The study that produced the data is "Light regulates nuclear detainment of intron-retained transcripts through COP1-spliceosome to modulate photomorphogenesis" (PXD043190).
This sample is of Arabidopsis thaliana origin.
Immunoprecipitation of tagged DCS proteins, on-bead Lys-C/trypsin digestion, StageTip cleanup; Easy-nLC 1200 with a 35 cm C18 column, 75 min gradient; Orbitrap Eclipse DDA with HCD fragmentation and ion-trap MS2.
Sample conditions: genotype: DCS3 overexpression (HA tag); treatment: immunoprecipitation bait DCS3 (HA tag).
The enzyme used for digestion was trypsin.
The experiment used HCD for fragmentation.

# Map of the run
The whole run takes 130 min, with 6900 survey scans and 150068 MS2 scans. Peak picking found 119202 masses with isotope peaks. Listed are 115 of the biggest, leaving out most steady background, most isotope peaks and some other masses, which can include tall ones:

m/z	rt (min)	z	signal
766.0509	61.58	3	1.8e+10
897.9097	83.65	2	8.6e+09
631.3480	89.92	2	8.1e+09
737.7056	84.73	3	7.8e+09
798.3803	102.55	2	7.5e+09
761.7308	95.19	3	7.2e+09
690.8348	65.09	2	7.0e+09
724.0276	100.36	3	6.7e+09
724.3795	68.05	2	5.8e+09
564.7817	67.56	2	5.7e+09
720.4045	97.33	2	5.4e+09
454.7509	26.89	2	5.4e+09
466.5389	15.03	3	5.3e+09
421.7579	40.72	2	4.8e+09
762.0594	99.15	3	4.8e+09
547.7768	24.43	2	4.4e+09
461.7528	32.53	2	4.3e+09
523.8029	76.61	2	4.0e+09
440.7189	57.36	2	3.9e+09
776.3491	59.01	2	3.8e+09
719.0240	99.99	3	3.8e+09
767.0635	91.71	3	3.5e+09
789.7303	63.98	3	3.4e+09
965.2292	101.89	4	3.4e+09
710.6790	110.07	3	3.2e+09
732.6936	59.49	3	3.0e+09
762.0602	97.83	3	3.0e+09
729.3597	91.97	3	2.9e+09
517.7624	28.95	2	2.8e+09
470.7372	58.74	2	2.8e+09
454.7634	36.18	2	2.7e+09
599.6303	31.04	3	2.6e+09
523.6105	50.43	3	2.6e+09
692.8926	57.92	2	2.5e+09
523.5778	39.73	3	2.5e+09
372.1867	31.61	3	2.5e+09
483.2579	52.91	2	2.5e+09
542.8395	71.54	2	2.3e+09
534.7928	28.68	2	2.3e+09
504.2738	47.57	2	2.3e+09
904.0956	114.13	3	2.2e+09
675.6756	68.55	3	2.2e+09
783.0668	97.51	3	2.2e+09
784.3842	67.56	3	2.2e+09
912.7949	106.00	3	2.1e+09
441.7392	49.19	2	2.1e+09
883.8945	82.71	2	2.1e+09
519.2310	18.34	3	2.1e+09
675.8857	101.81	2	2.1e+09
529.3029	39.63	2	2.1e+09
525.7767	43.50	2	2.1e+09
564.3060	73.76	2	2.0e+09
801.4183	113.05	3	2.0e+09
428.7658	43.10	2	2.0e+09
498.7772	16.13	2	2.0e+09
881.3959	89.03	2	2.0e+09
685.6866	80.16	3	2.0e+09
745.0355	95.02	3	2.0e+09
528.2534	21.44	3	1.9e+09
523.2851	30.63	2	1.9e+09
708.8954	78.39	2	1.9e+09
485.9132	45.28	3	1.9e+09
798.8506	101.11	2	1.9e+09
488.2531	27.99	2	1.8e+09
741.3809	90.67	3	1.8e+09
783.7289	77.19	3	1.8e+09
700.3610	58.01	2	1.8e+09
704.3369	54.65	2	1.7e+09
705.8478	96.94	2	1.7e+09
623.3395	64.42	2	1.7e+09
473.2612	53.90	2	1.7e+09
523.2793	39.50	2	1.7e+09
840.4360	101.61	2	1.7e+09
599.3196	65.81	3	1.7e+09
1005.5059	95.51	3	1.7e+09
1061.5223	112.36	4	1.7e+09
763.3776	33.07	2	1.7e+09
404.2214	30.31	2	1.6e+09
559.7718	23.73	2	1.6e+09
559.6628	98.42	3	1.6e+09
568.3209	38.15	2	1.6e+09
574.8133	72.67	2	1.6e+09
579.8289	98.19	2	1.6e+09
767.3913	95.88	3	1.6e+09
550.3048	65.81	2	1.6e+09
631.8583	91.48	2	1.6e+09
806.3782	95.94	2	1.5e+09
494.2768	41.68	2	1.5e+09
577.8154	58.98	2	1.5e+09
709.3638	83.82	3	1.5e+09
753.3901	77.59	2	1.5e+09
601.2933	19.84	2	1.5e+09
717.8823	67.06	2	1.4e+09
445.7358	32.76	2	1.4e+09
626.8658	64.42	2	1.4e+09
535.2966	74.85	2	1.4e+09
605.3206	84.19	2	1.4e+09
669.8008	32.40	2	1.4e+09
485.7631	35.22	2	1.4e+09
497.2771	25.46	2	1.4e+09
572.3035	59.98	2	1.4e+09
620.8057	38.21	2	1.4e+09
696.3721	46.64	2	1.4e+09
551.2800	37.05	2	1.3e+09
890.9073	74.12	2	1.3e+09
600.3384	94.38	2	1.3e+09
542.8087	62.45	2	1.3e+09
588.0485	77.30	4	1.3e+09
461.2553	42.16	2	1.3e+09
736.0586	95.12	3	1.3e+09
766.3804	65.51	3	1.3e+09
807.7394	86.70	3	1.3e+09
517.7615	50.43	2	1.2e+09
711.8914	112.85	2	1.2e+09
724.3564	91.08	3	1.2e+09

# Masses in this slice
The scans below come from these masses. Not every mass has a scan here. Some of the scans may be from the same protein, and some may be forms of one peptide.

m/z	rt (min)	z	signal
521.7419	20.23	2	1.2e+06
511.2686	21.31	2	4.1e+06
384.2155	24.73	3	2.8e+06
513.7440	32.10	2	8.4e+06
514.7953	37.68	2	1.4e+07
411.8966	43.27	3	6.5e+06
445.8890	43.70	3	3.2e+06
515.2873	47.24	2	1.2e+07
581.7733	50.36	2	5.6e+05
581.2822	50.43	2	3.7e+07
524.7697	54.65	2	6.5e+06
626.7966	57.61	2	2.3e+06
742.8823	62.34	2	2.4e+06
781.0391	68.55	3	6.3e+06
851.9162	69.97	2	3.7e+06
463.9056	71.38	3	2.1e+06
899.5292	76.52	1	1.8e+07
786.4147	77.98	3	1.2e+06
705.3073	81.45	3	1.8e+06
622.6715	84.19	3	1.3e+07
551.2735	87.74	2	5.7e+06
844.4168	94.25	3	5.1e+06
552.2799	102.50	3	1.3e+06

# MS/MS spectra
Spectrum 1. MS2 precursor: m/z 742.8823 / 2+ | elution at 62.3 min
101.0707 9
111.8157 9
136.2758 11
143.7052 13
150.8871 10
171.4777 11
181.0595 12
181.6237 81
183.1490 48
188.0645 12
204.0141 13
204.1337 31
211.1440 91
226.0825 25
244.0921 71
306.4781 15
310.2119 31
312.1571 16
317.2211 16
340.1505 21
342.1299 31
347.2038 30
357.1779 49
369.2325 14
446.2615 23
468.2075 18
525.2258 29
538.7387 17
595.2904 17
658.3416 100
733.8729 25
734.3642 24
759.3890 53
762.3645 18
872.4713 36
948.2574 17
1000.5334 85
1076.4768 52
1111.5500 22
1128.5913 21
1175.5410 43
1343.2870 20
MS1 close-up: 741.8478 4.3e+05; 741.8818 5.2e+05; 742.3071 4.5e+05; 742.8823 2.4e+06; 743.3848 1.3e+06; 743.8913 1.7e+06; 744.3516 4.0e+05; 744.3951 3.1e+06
Potential peptides:
#1 QDIQGALTPDEIGK: high
What each peak is: a1 = 101.07, y2 = 204.13, b2-H2O = 226.08, b2 = 244.09, y3 = 317.22, b3-NH3 = 340.15, internal-PDE = 342.13, b3 = 357.18, y4 = 446.26, b4-NH3 = 468.21, b5-NH3 = 525.23, b6-H2O = 595.29, y6 = 658.34, prec-H2O++ = 733.87, prec-NH3++ = 734.36, y7 = 759.39, y8 = 872.47, y10 = 1000.53, y11 = 1128.59

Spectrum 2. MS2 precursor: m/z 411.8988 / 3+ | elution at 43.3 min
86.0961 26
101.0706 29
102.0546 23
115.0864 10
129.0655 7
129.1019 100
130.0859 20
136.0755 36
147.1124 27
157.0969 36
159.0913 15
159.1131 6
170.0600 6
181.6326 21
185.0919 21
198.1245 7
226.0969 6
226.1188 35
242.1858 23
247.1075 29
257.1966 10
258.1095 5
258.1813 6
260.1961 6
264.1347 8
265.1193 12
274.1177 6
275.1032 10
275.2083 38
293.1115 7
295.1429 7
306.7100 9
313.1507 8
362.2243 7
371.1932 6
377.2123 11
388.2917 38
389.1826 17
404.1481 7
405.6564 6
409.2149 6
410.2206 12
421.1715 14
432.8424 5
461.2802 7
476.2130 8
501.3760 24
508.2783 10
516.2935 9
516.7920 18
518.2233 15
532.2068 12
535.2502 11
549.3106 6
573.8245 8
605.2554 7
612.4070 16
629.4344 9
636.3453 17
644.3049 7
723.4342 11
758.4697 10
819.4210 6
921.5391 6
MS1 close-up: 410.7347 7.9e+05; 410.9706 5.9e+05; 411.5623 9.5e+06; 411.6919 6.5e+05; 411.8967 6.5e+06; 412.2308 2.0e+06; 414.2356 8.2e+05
Potential peptides:
#1 SPQYEQLLKK: high
What each peak is: immonium L/I = 86.10, immonium Q = 101.07, immonium E = 102.05, y1-H2O = 129.10, y1-NH3 = 130.09, immonium Y = 136.08, y1 = 147.11, a2 = 157.10, b2 = 185.09, internal-PQ-CO = 198.12, internal-PQ = 226.12, internal-LK = 242.19, y2-H2O = 257.20, internal-EQ = 258.11, y2-NH3 = 258.18, internal-YE-CO = 265.12, internal-YE-H2O = 275.10, y2 = 275.21, internal-YE = 293.11, b3-H2O = 295.14, y5-NH3++ = 306.71, b3 = 313.15, internal-EQL = 371.19, y3 = 388.29, internal-PQY = 389.18, internal-QYE = 421.17, b4 = 476.21, y4 = 501.38, y8-H2O++ = 516.29, y8-NH3++ = 516.79, internal-PQYE = 518.22, y9++ = 573.82, b5 = 605.26, y5-NH3 = 612.41, y5 = 629.43, y6 = 758.47, y7 = 921.54

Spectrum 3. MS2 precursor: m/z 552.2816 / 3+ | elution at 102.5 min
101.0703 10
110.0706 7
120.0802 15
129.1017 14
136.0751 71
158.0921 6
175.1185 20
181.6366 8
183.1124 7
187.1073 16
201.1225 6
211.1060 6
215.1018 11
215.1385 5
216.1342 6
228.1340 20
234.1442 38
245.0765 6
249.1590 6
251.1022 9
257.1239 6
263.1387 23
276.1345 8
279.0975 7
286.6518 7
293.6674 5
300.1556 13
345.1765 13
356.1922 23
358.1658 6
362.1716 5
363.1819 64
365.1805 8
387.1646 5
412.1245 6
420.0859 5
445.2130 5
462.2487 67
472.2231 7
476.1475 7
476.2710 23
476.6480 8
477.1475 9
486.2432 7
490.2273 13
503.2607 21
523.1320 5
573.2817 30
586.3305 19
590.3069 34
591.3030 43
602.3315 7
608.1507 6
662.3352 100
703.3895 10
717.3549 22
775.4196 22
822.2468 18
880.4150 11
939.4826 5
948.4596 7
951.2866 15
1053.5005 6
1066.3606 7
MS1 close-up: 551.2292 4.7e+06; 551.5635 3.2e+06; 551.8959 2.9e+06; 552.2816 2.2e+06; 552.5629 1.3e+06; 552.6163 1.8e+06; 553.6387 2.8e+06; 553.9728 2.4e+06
Potential peptides:
#1 VQQFVDYIADLESK: high
What each peak is: immonium Q = 101.07, immonium F = 120.08, y1-H2O = 129.10, immonium Y = 136.08, internal-VD-CO = 187.11, b2-NH3 = 211.11, internal-VD = 215.10, y2-H2O = 216.13, b2 = 228.13, y2 = 234.14, internal-DY-CO = 251.10, internal-QQ = 257.12, internal-QF = 276.13, internal-DY = 279.10, internal-IAD = 300.16, y3-H2O = 345.18, b3 = 356.19, internal-FVD = 362.17, y4 = 476.27, internal-QFVD = 490.23, b4 = 503.26, y5-H2O = 573.28, y5 = 591.30, b5 = 602.33, y6 = 662.34, b6 = 717.35, y7 = 775.42, b7 = 880.42, y9 = 1053.50

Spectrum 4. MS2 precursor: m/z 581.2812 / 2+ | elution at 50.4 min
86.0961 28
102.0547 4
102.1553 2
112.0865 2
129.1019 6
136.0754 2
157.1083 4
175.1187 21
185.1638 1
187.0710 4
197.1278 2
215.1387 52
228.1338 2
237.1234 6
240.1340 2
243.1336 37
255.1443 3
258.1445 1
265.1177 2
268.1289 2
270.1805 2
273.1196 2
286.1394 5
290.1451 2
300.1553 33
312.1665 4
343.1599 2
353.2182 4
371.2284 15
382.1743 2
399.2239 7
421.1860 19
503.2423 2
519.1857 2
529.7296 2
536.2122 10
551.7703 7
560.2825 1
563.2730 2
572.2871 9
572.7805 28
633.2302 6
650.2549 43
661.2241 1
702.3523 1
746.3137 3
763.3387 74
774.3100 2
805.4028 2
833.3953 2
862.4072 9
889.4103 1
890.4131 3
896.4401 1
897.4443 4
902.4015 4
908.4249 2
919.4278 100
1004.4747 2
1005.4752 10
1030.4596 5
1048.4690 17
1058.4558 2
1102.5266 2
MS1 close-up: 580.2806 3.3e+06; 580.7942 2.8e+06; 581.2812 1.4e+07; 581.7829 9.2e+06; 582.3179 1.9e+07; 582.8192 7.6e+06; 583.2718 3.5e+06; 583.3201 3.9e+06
Potential peptides:
#1 LEGVINDMDR: high
What each peak is: immonium L/I = 86.10, immonium E = 102.05, immonium R-NH3 = 112.09, y1-H2O = 157.11, y1 = 175.12, internal-EG = 187.07, a2 = 215.14, internal-IN = 228.13, b2 = 243.13, internal-EGV-H2O = 268.13, internal-GVI = 270.18, y2-NH3 = 273.12, internal-EGV = 286.14, y2 = 290.15, b3 = 300.16, internal-IND = 343.16, a4 = 371.23, y6++ = 382.17, b4 = 399.22, y3 = 421.19, y4-NH3 = 519.19, y4 = 536.21, y5-NH3 = 633.23, y5 = 650.25, y6-NH3 = 746.31, y6 = 763.34, y7 = 862.41, y8-NH3 = 902.40, y8 = 919.43, y9-H2O = 1030.46, y9 = 1048.47

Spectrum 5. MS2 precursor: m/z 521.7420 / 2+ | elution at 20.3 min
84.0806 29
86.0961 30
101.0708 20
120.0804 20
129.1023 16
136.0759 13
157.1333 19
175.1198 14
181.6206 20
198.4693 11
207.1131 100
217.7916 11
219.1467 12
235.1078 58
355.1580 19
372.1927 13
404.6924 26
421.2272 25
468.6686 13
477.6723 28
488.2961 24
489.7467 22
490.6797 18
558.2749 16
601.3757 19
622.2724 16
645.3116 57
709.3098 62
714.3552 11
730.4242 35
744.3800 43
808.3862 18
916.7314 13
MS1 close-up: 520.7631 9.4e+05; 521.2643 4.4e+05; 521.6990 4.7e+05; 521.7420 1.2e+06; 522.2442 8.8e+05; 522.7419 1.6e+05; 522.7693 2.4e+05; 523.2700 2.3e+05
Potential peptides:
#1 SFVSHM[Oxidation]YR: high
What each peak is: immonium F = 120.08, immonium Y = 136.08, y1 = 175.12, a2 = 207.11, b2 = 235.11, y5++ = 355.16, y6++ = 404.69, prec-CH4SO++ = 489.75, b5 = 558.27, y4 = 622.27, y5-CH4SO = 645.31, y5 = 709.31, y6-CH4SO = 744.38, y6 = 808.39

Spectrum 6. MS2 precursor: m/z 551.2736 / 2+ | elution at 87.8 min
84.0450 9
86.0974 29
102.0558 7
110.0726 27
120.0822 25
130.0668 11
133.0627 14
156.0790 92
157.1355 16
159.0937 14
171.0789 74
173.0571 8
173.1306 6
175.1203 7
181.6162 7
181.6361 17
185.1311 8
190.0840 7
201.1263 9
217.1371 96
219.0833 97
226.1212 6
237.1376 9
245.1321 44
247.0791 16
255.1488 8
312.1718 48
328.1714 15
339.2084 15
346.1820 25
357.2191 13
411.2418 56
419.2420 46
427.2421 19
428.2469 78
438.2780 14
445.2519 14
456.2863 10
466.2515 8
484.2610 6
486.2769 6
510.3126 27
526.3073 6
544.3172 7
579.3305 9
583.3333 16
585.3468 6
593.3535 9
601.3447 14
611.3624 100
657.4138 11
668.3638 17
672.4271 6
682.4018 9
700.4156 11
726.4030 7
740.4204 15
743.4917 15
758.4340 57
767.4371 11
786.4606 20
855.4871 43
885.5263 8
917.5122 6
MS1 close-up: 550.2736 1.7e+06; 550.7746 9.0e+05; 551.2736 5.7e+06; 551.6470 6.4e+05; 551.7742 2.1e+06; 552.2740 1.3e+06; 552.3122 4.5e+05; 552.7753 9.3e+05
Potential peptides:
#1 DMPFTVVGVH: high
What each peak is: immonium H = 110.07, immonium F = 120.08, y1 = 156.08, internal-TV-CO = 173.13, internal-TV = 201.13, internal-PF-CO = 217.14, a2 = 219.08, y2-H2O = 237.14, internal-PF = 245.13, b2 = 247.08, y2 = 255.15, y3 = 312.17, internal-PFT-H2O = 328.17, internal-PFT = 346.18, internal-TVVG = 357.22, y4 = 411.24, y8-H2O++ = 419.24, y8++ = 428.25, internal-PFTV = 445.25, y5 = 510.31, y6-H2O = 593.35, internal-PFTVVG = 601.34, y6 = 611.36, y7-H2O = 740.42, y7 = 758.43, y8 = 855.49

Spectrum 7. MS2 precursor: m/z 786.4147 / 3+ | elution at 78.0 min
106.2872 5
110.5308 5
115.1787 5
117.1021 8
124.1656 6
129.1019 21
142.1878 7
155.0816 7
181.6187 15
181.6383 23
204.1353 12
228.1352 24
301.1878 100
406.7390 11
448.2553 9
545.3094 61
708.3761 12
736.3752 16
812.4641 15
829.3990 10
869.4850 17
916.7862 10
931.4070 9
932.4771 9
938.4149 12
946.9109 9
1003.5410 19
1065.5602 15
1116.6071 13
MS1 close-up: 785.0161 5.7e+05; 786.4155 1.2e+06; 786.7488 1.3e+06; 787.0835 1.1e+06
Potential peptides:
#1 VQSLGNHPVAINNGSGPGIPFPGK: fairly high
What each peak is: y1-H2O = 129.10, internal-GP = 155.08, y2 = 204.14, b2 = 228.14, y3 = 301.19, y8++ = 406.74, y4 = 448.26, y5 = 545.31, a7 = 708.38, b7 = 736.38, y8 = 812.46, y9 = 869.49, b10 = 1003.54, y22++ = 1065.56, b11 = 1116.61

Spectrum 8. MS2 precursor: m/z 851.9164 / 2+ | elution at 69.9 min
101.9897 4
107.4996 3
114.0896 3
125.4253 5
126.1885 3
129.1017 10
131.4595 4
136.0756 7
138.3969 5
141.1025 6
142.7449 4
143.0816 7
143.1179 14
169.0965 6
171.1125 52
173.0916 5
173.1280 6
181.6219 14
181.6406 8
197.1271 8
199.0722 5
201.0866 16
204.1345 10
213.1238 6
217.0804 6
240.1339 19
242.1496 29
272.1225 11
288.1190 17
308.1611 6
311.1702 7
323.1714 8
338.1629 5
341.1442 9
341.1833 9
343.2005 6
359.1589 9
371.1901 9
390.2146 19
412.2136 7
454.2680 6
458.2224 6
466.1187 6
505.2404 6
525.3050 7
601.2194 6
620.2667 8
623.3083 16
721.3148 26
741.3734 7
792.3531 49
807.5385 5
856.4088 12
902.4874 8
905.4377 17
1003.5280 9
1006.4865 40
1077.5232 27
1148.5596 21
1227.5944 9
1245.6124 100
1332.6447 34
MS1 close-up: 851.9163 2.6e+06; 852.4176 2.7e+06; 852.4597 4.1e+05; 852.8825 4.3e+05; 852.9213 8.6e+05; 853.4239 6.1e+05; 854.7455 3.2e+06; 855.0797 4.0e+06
Potential peptides:
#1 VAAESPAATIATDDWGK: high
What each peak is: y1-H2O = 129.10, internal-PA-CO = 141.10, internal-AA = 143.08, a2 = 143.12, internal-PA = 169.10, b2 = 171.11, internal-AT = 173.09, internal-ES-H2O = 199.07, internal-AE = 201.09, y2 = 204.13, internal-ES = 217.08, internal-PAA = 240.13, b3 = 242.15, internal-AAE = 272.12, internal-AES = 288.12, internal-PAAT = 341.18, a4 = 343.20, internal-AAES = 359.16, b4 = 371.19, y3 = 390.21, internal-PAATI = 454.27, b5 = 458.22, y4 = 505.24, internal-PAATIA = 525.31, y5 = 620.27, y12++ = 623.31, y6 = 721.31, y7 = 792.35, y8 = 905.44, y9 = 1006.49, y10 = 1077.52, y11 = 1148.56, y12-H2O = 1227.59, y12 = 1245.61, y13 = 1332.64

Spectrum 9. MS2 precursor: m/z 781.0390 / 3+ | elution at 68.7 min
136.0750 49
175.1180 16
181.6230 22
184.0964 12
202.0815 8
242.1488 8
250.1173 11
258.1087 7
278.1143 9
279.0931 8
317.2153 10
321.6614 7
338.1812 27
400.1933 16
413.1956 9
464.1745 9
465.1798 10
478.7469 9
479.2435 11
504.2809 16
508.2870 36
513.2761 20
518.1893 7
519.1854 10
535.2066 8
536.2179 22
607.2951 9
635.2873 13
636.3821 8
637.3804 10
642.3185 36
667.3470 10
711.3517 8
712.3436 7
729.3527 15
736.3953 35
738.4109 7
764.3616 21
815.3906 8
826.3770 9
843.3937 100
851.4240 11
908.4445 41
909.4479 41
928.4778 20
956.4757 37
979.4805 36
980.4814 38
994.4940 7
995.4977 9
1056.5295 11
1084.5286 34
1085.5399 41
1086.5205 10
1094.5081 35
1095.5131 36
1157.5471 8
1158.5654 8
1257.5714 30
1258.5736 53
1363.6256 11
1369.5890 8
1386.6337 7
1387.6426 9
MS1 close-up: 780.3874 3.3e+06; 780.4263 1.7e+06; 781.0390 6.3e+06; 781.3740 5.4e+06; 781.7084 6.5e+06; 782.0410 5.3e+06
Potential peptides: none found

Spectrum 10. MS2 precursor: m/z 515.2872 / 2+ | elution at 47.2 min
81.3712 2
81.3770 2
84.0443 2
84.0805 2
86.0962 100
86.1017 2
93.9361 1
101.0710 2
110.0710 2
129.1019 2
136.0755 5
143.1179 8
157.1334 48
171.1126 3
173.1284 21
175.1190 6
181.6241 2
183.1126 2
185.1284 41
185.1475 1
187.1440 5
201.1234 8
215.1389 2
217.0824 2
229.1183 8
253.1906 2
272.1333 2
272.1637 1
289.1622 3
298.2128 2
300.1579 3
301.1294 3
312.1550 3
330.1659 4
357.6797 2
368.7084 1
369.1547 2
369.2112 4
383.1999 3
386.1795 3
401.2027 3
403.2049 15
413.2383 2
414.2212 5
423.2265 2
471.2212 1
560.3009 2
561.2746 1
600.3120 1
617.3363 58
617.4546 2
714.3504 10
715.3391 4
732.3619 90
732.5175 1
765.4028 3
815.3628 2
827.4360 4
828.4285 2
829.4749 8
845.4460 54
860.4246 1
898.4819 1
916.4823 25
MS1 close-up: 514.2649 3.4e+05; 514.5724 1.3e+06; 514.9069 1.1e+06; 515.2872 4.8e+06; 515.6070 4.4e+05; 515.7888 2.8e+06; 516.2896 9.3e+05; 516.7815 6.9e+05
Potential peptides:
#1 LAIDTLNNR: high
What each peak is: immonium L/I = 86.10, a2 = 157.13, y1 = 175.12, b2 = 185.13, internal-TL-CO = 187.14, internal-ID-CO = 201.12, internal-TL = 215.14, internal-DT = 217.08, internal-ID = 229.12, y2-NH3 = 272.13, y2 = 289.16, b3 = 298.21, internal-AID = 300.16, internal-IDT-H2O = 312.16, internal-IDT = 330.17, y6-H2O++ = 357.68, y3-NH3 = 386.18, internal-AIDT = 401.20, y3 = 403.20, b4 = 413.24, y7-H2O++ = 414.22, y7++ = 423.23, y5-NH3 = 600.31, y5 = 617.34, y6-H2O = 714.35, y6-NH3 = 715.34, y6 = 732.36, y7-H2O = 827.44, y7-NH3 = 828.43, y7 = 845.45, y8-H2O = 898.48, y8 = 916.48

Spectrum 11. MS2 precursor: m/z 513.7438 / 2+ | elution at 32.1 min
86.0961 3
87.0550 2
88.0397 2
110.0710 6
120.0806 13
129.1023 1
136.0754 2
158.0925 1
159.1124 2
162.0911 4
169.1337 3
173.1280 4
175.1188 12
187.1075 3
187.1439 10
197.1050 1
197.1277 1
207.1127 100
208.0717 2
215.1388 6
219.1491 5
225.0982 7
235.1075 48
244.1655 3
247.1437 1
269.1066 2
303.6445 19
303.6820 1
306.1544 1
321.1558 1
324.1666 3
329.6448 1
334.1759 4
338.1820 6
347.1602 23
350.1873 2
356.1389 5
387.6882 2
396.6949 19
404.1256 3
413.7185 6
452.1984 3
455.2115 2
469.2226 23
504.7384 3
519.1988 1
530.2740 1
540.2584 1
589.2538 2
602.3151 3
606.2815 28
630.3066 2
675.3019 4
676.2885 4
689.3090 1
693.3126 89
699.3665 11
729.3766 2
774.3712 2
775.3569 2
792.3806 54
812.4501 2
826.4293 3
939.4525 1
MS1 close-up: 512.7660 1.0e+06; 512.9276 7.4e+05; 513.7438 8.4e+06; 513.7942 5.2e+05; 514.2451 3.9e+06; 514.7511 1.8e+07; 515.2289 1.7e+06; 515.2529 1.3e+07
Compared with scan 5, this peptide measures about 16.00 Da lighter. The peaks in common include that scan's b2 and y1. Shifted by that mass, divided by the ion's charge: scan 5's y4 to 606.28, y5 to 693.31, y5++ to 347.16, y6 to 792.38, y6++ to 396.69.
Potential peptides:
#1 SFVSHMYR: high
What each peak is: immonium H = 110.07, immonium F = 120.08, immonium Y = 136.08, y1-NH3 = 158.09, internal-VS-CO = 159.11, y1 = 175.12, internal-VS = 187.11, internal-SH-CO = 197.11, a2 = 207.11, internal-FV-CO = 219.15, internal-SH = 225.10, b2 = 235.11, internal-FV = 247.14, internal-HM = 269.11, y4++ = 303.64, internal-VSH-H2O = 306.15, y2-NH3 = 321.16, internal-VSH = 324.17, b3 = 334.18, y2 = 338.18, y5++ = 347.16, internal-SHM = 356.14, y6-H2O++ = 387.69, y6++ = 396.69, y3-NH3 = 452.20, y3 = 469.22, prec-H2O++ = 504.74, internal-SHMY = 519.20, b5-H2O = 540.26, y4-NH3 = 589.25, y4 = 606.28, y5-H2O = 675.30, y5-NH3 = 676.29, b6 = 689.31, y5 = 693.31, y6-H2O = 774.37, y6-NH3 = 775.36, y6 = 792.38, y7 = 939.45

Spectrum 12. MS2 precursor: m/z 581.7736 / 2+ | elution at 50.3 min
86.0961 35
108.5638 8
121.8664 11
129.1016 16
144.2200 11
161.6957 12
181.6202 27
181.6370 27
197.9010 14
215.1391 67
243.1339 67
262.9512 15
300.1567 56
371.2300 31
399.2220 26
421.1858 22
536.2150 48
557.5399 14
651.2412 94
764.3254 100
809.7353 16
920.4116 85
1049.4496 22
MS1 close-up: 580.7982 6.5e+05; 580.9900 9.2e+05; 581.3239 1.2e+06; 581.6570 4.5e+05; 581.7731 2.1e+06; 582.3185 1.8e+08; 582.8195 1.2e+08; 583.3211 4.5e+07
Against scan 4, the neutral mass is about 0.98 Da heavier. Shared peaks include that scan's b2, b3, b4, y3 and y4. Shifted by that mass: that scan's y5 to 651.24, y6 to 764.33, y8 to 920.41, y9 to 1049.45.
Potential peptides:
#1 LEGVIN[Deamidated]DMDR: high
What each peak is: immonium L/I = 86.10, a2 = 215.14, b2 = 243.13, b3 = 300.16, a4 = 371.23, b4 = 399.22, y3 = 421.19, y4 = 536.22, y5 = 651.24, y6 = 764.33, y8 = 920.41, y9 = 1049.45

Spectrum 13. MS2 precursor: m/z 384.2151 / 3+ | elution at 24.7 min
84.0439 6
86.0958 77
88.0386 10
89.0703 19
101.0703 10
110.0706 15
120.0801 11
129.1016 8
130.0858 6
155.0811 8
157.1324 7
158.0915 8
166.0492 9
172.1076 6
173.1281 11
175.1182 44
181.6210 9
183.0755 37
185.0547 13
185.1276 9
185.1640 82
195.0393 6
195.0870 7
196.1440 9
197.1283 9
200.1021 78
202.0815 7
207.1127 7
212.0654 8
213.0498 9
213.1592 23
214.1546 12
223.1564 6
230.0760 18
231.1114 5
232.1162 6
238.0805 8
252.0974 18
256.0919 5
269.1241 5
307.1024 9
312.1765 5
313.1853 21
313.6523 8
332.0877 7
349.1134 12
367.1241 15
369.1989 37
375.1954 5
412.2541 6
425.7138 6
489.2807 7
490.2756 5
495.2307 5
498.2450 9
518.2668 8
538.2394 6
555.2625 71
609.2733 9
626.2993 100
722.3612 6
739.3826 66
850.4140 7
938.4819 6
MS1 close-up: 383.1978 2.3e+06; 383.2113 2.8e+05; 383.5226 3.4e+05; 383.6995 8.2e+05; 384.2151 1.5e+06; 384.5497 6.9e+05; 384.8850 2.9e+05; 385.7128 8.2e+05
Potential peptides:
#1 VIAQIAGEGHR: high
What each peak is: immonium E-H2O = 84.04, immonium L/I = 86.10, immonium Q = 101.07, immonium H = 110.07, internal-IA-CO = 157.13, y1-NH3 = 158.09, internal-AQ-CO = 172.11, y1 = 175.12, internal-IA = 185.13, a2 = 185.16, internal-GH = 195.09, internal-AQ = 200.10, b2 = 213.16, y2 = 312.18, internal-IAQ = 313.19, y6++ = 313.65, y3 = 369.20, b4 = 412.25, y8-NH3++ = 425.71, y4 = 498.25, y5-NH3 = 538.24, y5 = 555.26, y6-NH3 = 609.27, y6 = 626.30, y7-NH3 = 722.36, y7 = 739.38, y8-NH3 = 850.41, y9 = 938.48

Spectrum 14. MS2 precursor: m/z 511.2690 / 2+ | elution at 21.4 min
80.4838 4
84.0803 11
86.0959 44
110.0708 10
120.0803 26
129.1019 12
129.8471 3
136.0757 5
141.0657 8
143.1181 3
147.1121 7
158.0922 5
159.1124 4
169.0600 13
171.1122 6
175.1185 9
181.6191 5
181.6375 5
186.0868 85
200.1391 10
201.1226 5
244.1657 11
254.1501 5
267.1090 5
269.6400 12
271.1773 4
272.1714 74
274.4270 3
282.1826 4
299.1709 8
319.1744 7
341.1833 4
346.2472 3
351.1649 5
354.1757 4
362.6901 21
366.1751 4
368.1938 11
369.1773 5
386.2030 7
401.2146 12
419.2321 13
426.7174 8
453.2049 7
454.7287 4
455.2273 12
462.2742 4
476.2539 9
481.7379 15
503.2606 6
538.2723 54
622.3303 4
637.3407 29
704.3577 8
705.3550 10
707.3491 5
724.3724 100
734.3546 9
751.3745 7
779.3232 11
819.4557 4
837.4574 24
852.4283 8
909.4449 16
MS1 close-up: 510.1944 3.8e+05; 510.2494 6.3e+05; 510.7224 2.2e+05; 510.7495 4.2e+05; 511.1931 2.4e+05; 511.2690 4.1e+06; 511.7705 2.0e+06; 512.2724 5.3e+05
Potential peptides: unidentified
Part of the spectrum fits: KAADVHEPR, 2+, precursor 511.77. Ions: y1 = 175.12, b2 = 200.14, b3 = 271.18, y2 = 272.17, b4 = 386.20, y3 = 401.21, y4 = 538.27, b6 = 622.33, y5 = 637.34, b7 = 751.37

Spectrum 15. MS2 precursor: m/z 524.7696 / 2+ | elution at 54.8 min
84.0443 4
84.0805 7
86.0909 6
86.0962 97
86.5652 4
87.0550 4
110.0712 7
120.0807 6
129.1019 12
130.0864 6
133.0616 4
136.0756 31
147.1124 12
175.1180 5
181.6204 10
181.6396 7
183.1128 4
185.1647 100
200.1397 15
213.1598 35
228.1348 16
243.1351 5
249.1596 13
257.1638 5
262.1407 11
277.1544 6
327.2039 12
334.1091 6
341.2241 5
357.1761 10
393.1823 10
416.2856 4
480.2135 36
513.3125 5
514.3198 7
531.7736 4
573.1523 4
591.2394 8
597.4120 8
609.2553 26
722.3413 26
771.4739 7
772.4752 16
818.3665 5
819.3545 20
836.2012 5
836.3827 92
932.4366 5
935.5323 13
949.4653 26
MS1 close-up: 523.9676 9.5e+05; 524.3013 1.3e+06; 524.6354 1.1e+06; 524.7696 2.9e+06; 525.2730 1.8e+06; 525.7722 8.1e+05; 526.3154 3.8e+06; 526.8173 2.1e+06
Potential peptides:
#1 VLNLESMDK: high
What each peak is: immonium E-H2O = 84.04, immonium K-NH3 = 84.08, immonium L/I = 86.10, immonium N = 87.06, y1-H2O = 129.10, y1-NH3 = 130.09, y1 = 147.11, a2 = 185.16, internal-LN-CO = 200.14, b2 = 213.16, internal-LN = 228.13, internal-LE = 243.14, y2 = 262.14, b3 = 327.20, internal-SMD = 334.11, internal-NLE = 357.18, y3 = 393.18, y4 = 480.21, y5-H2O = 591.24, y5 = 609.26, y6 = 722.34, y7-H2O = 818.37, y7-NH3 = 819.35, y7 = 836.38, y8-NH3 = 932.44, y8 = 949.47

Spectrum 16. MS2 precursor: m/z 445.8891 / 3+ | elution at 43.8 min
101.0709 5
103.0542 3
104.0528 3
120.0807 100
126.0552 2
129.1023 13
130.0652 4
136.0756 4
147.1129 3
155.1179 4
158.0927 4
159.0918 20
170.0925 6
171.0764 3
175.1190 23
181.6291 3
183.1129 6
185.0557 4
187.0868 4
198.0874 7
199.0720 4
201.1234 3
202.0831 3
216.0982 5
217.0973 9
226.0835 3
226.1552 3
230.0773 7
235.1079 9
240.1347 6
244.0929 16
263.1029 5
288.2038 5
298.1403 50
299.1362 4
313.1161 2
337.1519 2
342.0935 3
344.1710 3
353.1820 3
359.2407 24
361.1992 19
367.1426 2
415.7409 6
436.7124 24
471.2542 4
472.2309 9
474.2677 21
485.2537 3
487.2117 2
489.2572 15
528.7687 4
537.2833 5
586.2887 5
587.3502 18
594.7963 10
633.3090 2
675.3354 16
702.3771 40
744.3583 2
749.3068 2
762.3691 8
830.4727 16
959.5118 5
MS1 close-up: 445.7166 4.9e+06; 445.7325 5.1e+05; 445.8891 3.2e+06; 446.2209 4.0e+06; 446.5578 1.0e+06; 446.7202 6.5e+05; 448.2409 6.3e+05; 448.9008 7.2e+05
Potential peptides:
#1 FDNEKDLDAIR: high
What each peak is: immonium F = 120.08, y1-NH3 = 158.09, y1 = 175.12, internal-DN-CO = 202.08, internal-NE-CO = 216.10, internal-NE-H2O = 226.08, internal-DN = 230.08, a2 = 235.11, internal-NE = 244.09, b2 = 263.10, y2 = 288.20, y3 = 359.24, y7++ = 415.74, y8-H2O++ = 471.25, y4 = 474.27, internal-DNEK = 487.21, y9-NH3++ = 528.77, y9++ = 537.28, y10-NH3++ = 586.29, y5 = 587.35, y10++ = 594.80, y6 = 702.38, b6 = 749.31, y7 = 830.47, y8 = 959.51

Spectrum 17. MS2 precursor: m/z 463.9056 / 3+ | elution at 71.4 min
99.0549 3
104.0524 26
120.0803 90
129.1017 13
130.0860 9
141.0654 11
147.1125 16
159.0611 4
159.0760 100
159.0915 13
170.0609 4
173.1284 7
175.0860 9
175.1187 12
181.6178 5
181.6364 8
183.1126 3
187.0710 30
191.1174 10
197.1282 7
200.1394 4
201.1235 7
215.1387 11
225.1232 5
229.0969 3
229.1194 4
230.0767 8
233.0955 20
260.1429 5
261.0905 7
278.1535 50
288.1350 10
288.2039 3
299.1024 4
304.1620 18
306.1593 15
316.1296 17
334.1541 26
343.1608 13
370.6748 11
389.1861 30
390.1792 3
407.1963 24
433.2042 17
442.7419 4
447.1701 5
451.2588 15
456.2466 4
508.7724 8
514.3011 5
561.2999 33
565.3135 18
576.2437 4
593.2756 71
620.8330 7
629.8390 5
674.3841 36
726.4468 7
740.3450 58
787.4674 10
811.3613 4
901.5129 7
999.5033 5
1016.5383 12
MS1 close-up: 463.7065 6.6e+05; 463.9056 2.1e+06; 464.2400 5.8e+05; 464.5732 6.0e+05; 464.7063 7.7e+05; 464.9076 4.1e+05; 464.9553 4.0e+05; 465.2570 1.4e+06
Potential peptides:
#1 MELDNLLKEER: high
What each peak is: immonium M = 104.05, y1 = 175.12, a2 = 233.10, b2 = 261.09, y2 = 304.16, internal-LDN = 343.16, y3 = 433.20, y7-NH3++ = 442.74, y7++ = 451.26, internal-LDNL = 456.25, y8++ = 508.77, y4 = 561.30, y9++ = 565.31, y10-H2O++ = 620.83, y10++ = 629.84, y5 = 674.38, y6 = 787.47, y7 = 901.51, y8-NH3 = 999.50, y8 = 1016.54

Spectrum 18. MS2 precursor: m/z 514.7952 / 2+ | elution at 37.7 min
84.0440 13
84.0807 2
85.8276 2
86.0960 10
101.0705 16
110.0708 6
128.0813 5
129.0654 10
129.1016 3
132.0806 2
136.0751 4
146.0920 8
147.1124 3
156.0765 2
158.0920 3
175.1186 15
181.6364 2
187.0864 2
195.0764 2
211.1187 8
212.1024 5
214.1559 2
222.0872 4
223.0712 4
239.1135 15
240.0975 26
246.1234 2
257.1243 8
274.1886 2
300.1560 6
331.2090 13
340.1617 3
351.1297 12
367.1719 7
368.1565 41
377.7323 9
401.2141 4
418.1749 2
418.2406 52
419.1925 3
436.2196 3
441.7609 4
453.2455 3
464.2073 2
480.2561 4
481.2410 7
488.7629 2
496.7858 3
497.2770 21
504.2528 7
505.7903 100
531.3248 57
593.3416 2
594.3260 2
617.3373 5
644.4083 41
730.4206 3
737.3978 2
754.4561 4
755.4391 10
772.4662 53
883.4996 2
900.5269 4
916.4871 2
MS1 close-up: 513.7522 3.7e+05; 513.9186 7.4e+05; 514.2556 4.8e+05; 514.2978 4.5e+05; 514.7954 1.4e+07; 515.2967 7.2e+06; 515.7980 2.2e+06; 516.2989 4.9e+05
Potential peptides:
#1 QQQLLSGVR: high
What each peak is: immonium Q-NH3 = 84.04, immonium L/I = 86.10, a1 = 101.07, y1-NH3 = 158.09, y1 = 175.12, b2-H2O = 239.11, b2-NH3 = 240.10, b2 = 257.12, y2 = 274.19, y3 = 331.21, b3-H2O = 367.17, b3-NH3 = 368.16, y7-H2O++ = 377.73, y4-NH3 = 401.21, y4 = 418.24, y8-H2O++ = 441.76, b4-H2O = 480.26, b4-NH3 = 481.24, prec-H2O++ = 505.79, y5 = 531.32, b5-H2O = 593.34, b5-NH3 = 594.33, y6 = 644.41, b7-H2O = 737.40, y7-H2O = 754.46, y7-NH3 = 755.44, y7 = 772.47, y8-NH3 = 883.50, y8 = 900.53

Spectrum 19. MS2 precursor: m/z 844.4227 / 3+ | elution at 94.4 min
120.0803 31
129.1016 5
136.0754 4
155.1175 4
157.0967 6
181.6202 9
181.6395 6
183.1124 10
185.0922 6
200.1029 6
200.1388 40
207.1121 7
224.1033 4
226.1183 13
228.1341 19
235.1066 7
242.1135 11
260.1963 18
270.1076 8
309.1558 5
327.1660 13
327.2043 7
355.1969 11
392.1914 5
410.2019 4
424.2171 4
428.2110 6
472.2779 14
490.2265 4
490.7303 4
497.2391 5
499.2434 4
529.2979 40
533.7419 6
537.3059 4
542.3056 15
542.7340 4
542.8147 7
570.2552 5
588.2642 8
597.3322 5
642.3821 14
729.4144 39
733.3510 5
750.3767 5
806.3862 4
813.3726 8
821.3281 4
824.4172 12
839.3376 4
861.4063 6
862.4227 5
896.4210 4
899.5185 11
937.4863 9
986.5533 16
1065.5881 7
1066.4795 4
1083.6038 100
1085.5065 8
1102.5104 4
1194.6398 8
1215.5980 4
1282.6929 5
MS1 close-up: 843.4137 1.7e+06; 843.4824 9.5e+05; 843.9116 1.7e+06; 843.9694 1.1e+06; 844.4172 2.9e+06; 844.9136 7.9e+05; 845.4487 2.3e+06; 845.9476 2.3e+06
Potential peptides:
#1 NLN[Deamidated]GSTPQTTSFAQPSGISLGPDLK: fairly high
What each peak is: immonium F = 120.08, y1-H2O = 129.10, internal-PS-CO = 157.10, internal-PS = 185.09, internal-AQ = 200.10, a2 = 200.14, internal-SF-CO = 207.11, internal-PSG-H2O = 224.10, internal-PQ = 226.12, b2 = 228.13, internal-SF = 235.11, internal-PSG = 242.11, y2 = 260.20, internal-GPD = 270.11, internal-TPQ-H2O = 309.16, internal-TPQ = 327.17, internal-PSGI = 355.20, internal-TPQT = 428.21, y4 = 472.28, y5 = 529.30, y11++ = 542.31, b6-H2O = 570.26, b6 = 588.26, y12-H2O++ = 597.33, y6 = 642.38, y7 = 729.41, b8 = 813.37, y9 = 899.52, y10 = 986.55, y11-H2O = 1065.59, y11 = 1083.60, b11 = 1102.51, y12-NH3 = 1194.64, y13 = 1282.69

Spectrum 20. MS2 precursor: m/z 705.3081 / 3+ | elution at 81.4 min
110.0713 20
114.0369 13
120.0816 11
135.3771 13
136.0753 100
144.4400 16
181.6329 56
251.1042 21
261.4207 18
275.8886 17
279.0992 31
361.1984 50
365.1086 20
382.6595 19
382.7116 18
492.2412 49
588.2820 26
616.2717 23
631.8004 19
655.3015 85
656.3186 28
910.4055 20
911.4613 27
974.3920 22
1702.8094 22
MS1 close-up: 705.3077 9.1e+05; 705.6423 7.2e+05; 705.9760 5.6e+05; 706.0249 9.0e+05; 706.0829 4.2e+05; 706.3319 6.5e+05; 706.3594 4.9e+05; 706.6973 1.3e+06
Potential peptides:
#1 YDISHPVVNDGDM[Oxidation]YMWR: fairly high
What each peak is: immonium H = 110.07, immonium Y = 136.08, a2 = 251.10, b2 = 279.10, y2 = 361.20, y3 = 492.24, a5 = 588.28, b5 = 616.27, y4 = 655.30, b8 = 911.46, y7 = 974.39

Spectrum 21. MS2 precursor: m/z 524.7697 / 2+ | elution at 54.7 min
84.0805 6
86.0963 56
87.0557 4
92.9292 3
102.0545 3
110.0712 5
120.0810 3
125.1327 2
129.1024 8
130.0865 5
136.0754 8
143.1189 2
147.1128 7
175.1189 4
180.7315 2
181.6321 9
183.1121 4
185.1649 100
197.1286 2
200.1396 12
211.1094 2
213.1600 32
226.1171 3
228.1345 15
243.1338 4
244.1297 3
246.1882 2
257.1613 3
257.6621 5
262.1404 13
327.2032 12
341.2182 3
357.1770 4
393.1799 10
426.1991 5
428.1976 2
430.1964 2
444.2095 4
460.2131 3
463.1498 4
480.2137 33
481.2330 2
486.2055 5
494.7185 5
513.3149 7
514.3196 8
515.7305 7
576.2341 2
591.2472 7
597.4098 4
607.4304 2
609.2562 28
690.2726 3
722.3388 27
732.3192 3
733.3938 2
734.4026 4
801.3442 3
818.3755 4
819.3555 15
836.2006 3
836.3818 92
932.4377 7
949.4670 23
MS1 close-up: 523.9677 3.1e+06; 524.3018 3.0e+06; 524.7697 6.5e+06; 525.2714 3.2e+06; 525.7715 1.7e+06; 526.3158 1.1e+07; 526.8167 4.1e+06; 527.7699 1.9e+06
The same precursor as scan 15 and at about the same time. Shared peaks include that scan's y1, y2, y3, y4, y5, y6, y7 and y8.
Potential peptides:
#1 VLNLESMDK: high
What each peak is: immonium K-NH3 = 84.08, immonium L/I = 86.10, immonium N = 87.06, immonium E = 102.05, y1-H2O = 129.10, y1-NH3 = 130.09, y1 = 147.11, a2 = 185.16, internal-LN-CO = 200.14, b2 = 213.16, internal-LN = 228.13, internal-LE = 243.13, y2-H2O = 244.13, y2 = 262.14, b3 = 327.20, internal-LNL = 341.22, internal-NLE = 357.18, y3 = 393.18, internal-NLES = 444.21, internal-ESMD = 463.15, y4 = 480.21, y5-H2O = 591.25, y5 = 609.26, y6 = 722.34, y7-H2O = 818.38, y7-NH3 = 819.36, y7 = 836.38, y8-NH3 = 932.44, y8 = 949.47

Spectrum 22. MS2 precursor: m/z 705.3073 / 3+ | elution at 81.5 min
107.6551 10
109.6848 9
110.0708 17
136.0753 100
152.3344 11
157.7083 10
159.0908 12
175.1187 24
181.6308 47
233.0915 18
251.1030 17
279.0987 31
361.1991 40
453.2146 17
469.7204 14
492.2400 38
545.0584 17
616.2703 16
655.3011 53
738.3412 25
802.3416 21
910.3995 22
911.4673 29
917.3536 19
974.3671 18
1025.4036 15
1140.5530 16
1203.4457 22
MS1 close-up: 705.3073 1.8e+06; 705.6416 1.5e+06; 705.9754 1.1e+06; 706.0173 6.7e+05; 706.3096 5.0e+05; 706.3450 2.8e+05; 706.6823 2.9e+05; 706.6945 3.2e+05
Same precursor as scan 20 and at about the same time. Shared peaks include scan 20's b2, b5, b8, y2, y3 and y4.
Potential peptides:
#1 YDISHPVVNDGDM[Oxidation]YMWR: high
What each peak is: immonium H = 110.07, immonium Y = 136.08, immonium W = 159.09, y1 = 175.12, a2 = 251.10, b2 = 279.10, y2 = 361.20, y3 = 492.24, b5 = 616.27, y4 = 655.30, y5-CH4SO = 738.34, y5 = 802.34, b8 = 911.47, y6 = 917.35, y7 = 974.37, b10 = 1140.55, y9 = 1203.45

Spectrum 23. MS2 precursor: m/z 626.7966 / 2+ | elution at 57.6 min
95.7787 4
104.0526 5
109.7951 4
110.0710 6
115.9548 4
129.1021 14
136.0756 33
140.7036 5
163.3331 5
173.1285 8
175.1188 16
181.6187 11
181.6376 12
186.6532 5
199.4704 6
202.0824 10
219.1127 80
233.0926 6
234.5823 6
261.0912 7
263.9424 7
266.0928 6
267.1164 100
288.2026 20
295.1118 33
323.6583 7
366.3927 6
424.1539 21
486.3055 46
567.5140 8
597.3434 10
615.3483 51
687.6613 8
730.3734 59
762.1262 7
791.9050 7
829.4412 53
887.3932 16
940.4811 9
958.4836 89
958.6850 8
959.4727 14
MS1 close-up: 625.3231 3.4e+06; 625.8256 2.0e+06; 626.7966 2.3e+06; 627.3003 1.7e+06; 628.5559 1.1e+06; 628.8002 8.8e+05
Potential peptides:
#1 YMEVDEPTLR: high
What each peak is: immonium M = 104.05, immonium Y = 136.08, y1 = 175.12, internal-ME = 261.09, a2 = 267.12, y2 = 288.20, b2 = 295.11, b3 = 424.15, y4 = 486.31, y5 = 615.35, y6 = 730.37, y7 = 829.44, y8-H2O = 940.48, y8 = 958.48

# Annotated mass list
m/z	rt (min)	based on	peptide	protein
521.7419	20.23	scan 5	SFVSHM[Oxidation]YR	Eukaryotic translation initiation factor 3 subunit L (Q8H152)
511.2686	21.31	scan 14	not assigned	-
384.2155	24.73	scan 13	VIAQIAGEGHR	SOQ1
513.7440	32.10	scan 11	SFVSHMYR	Eukaryotic translation initiation factor 3 subunit L (Q8H152)
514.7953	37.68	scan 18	QQQLLSGVR	Eukaryotic translation initiation factor 3 subunit L (Q8H152)
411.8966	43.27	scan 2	SPQYEQLLKK	Eukaryotic translation initiation factor 3 subunit L (Q8H152)
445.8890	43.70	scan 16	FDNEKDLDAIR	SOQ1
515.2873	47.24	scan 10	LAIDTLNNR	SOQ1
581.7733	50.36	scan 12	LEGVIN[Deamidated]DMDR	Eukaryotic translation initiation factor 3 subunit L (Q8H152)
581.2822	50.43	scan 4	LEGVINDMDR	Eukaryotic translation initiation factor 3 subunit L (Q8H152)
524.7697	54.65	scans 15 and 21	VLNLESMDK	ARL2
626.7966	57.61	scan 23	YMEVDEPTLR	Eukaryotic translation initiation factor 3 subunit L (Q8H152)
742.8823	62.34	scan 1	QDIQGALTPDEIGK	ARL2
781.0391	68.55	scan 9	not assigned	-
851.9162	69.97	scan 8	VAAESPAATIATDDWGK	SOQ1
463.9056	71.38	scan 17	MELDNLLKEER	ARL2
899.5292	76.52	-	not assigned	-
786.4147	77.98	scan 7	VQSLGNHPVAINNGSGPGIPFPGK	BIM2
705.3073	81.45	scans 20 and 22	YDISHPVVNDGDM[Oxidation]YMWR	SOQ1
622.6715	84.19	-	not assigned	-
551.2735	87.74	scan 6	DMPFTVVGVH	SOQ1
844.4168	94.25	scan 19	NLN[Deamidated]GSTPQTTSFAQPSGISLGPDLK	SOQ1
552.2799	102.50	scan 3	VQQFVDYIADLESK	SOQ1

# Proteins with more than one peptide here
- Scans 1, 15, 17 and 21: 3 peptides of ADP-ribosylation factor-like protein 2 (ARL2, Q9ZPX1). These scans cover residues 104-114 and 127-149 of its 185 residues.
- Scans 2, 4, 5, 11, 12, 18 and 23: 5 peptides of Eukaryotic translation initiation factor 3 subunit L (Q8H152). These scans cover residues 29-36, 306-315, 411-419, 436-445 and 501-510 of its 514 residues.
- Scans 3, 6, 8, 10, 13, 16, 19, 20 and 22: 8 peptides of Protein SUPPRESSOR OF QUENCHING 1, chloroplastic (SOQ1, Q8VZ10). These scans cover residues 57-73, 377-390, 450-459, 463-473, 479-495, 514-524, 572-580 and 727-751 of its 1055 residues.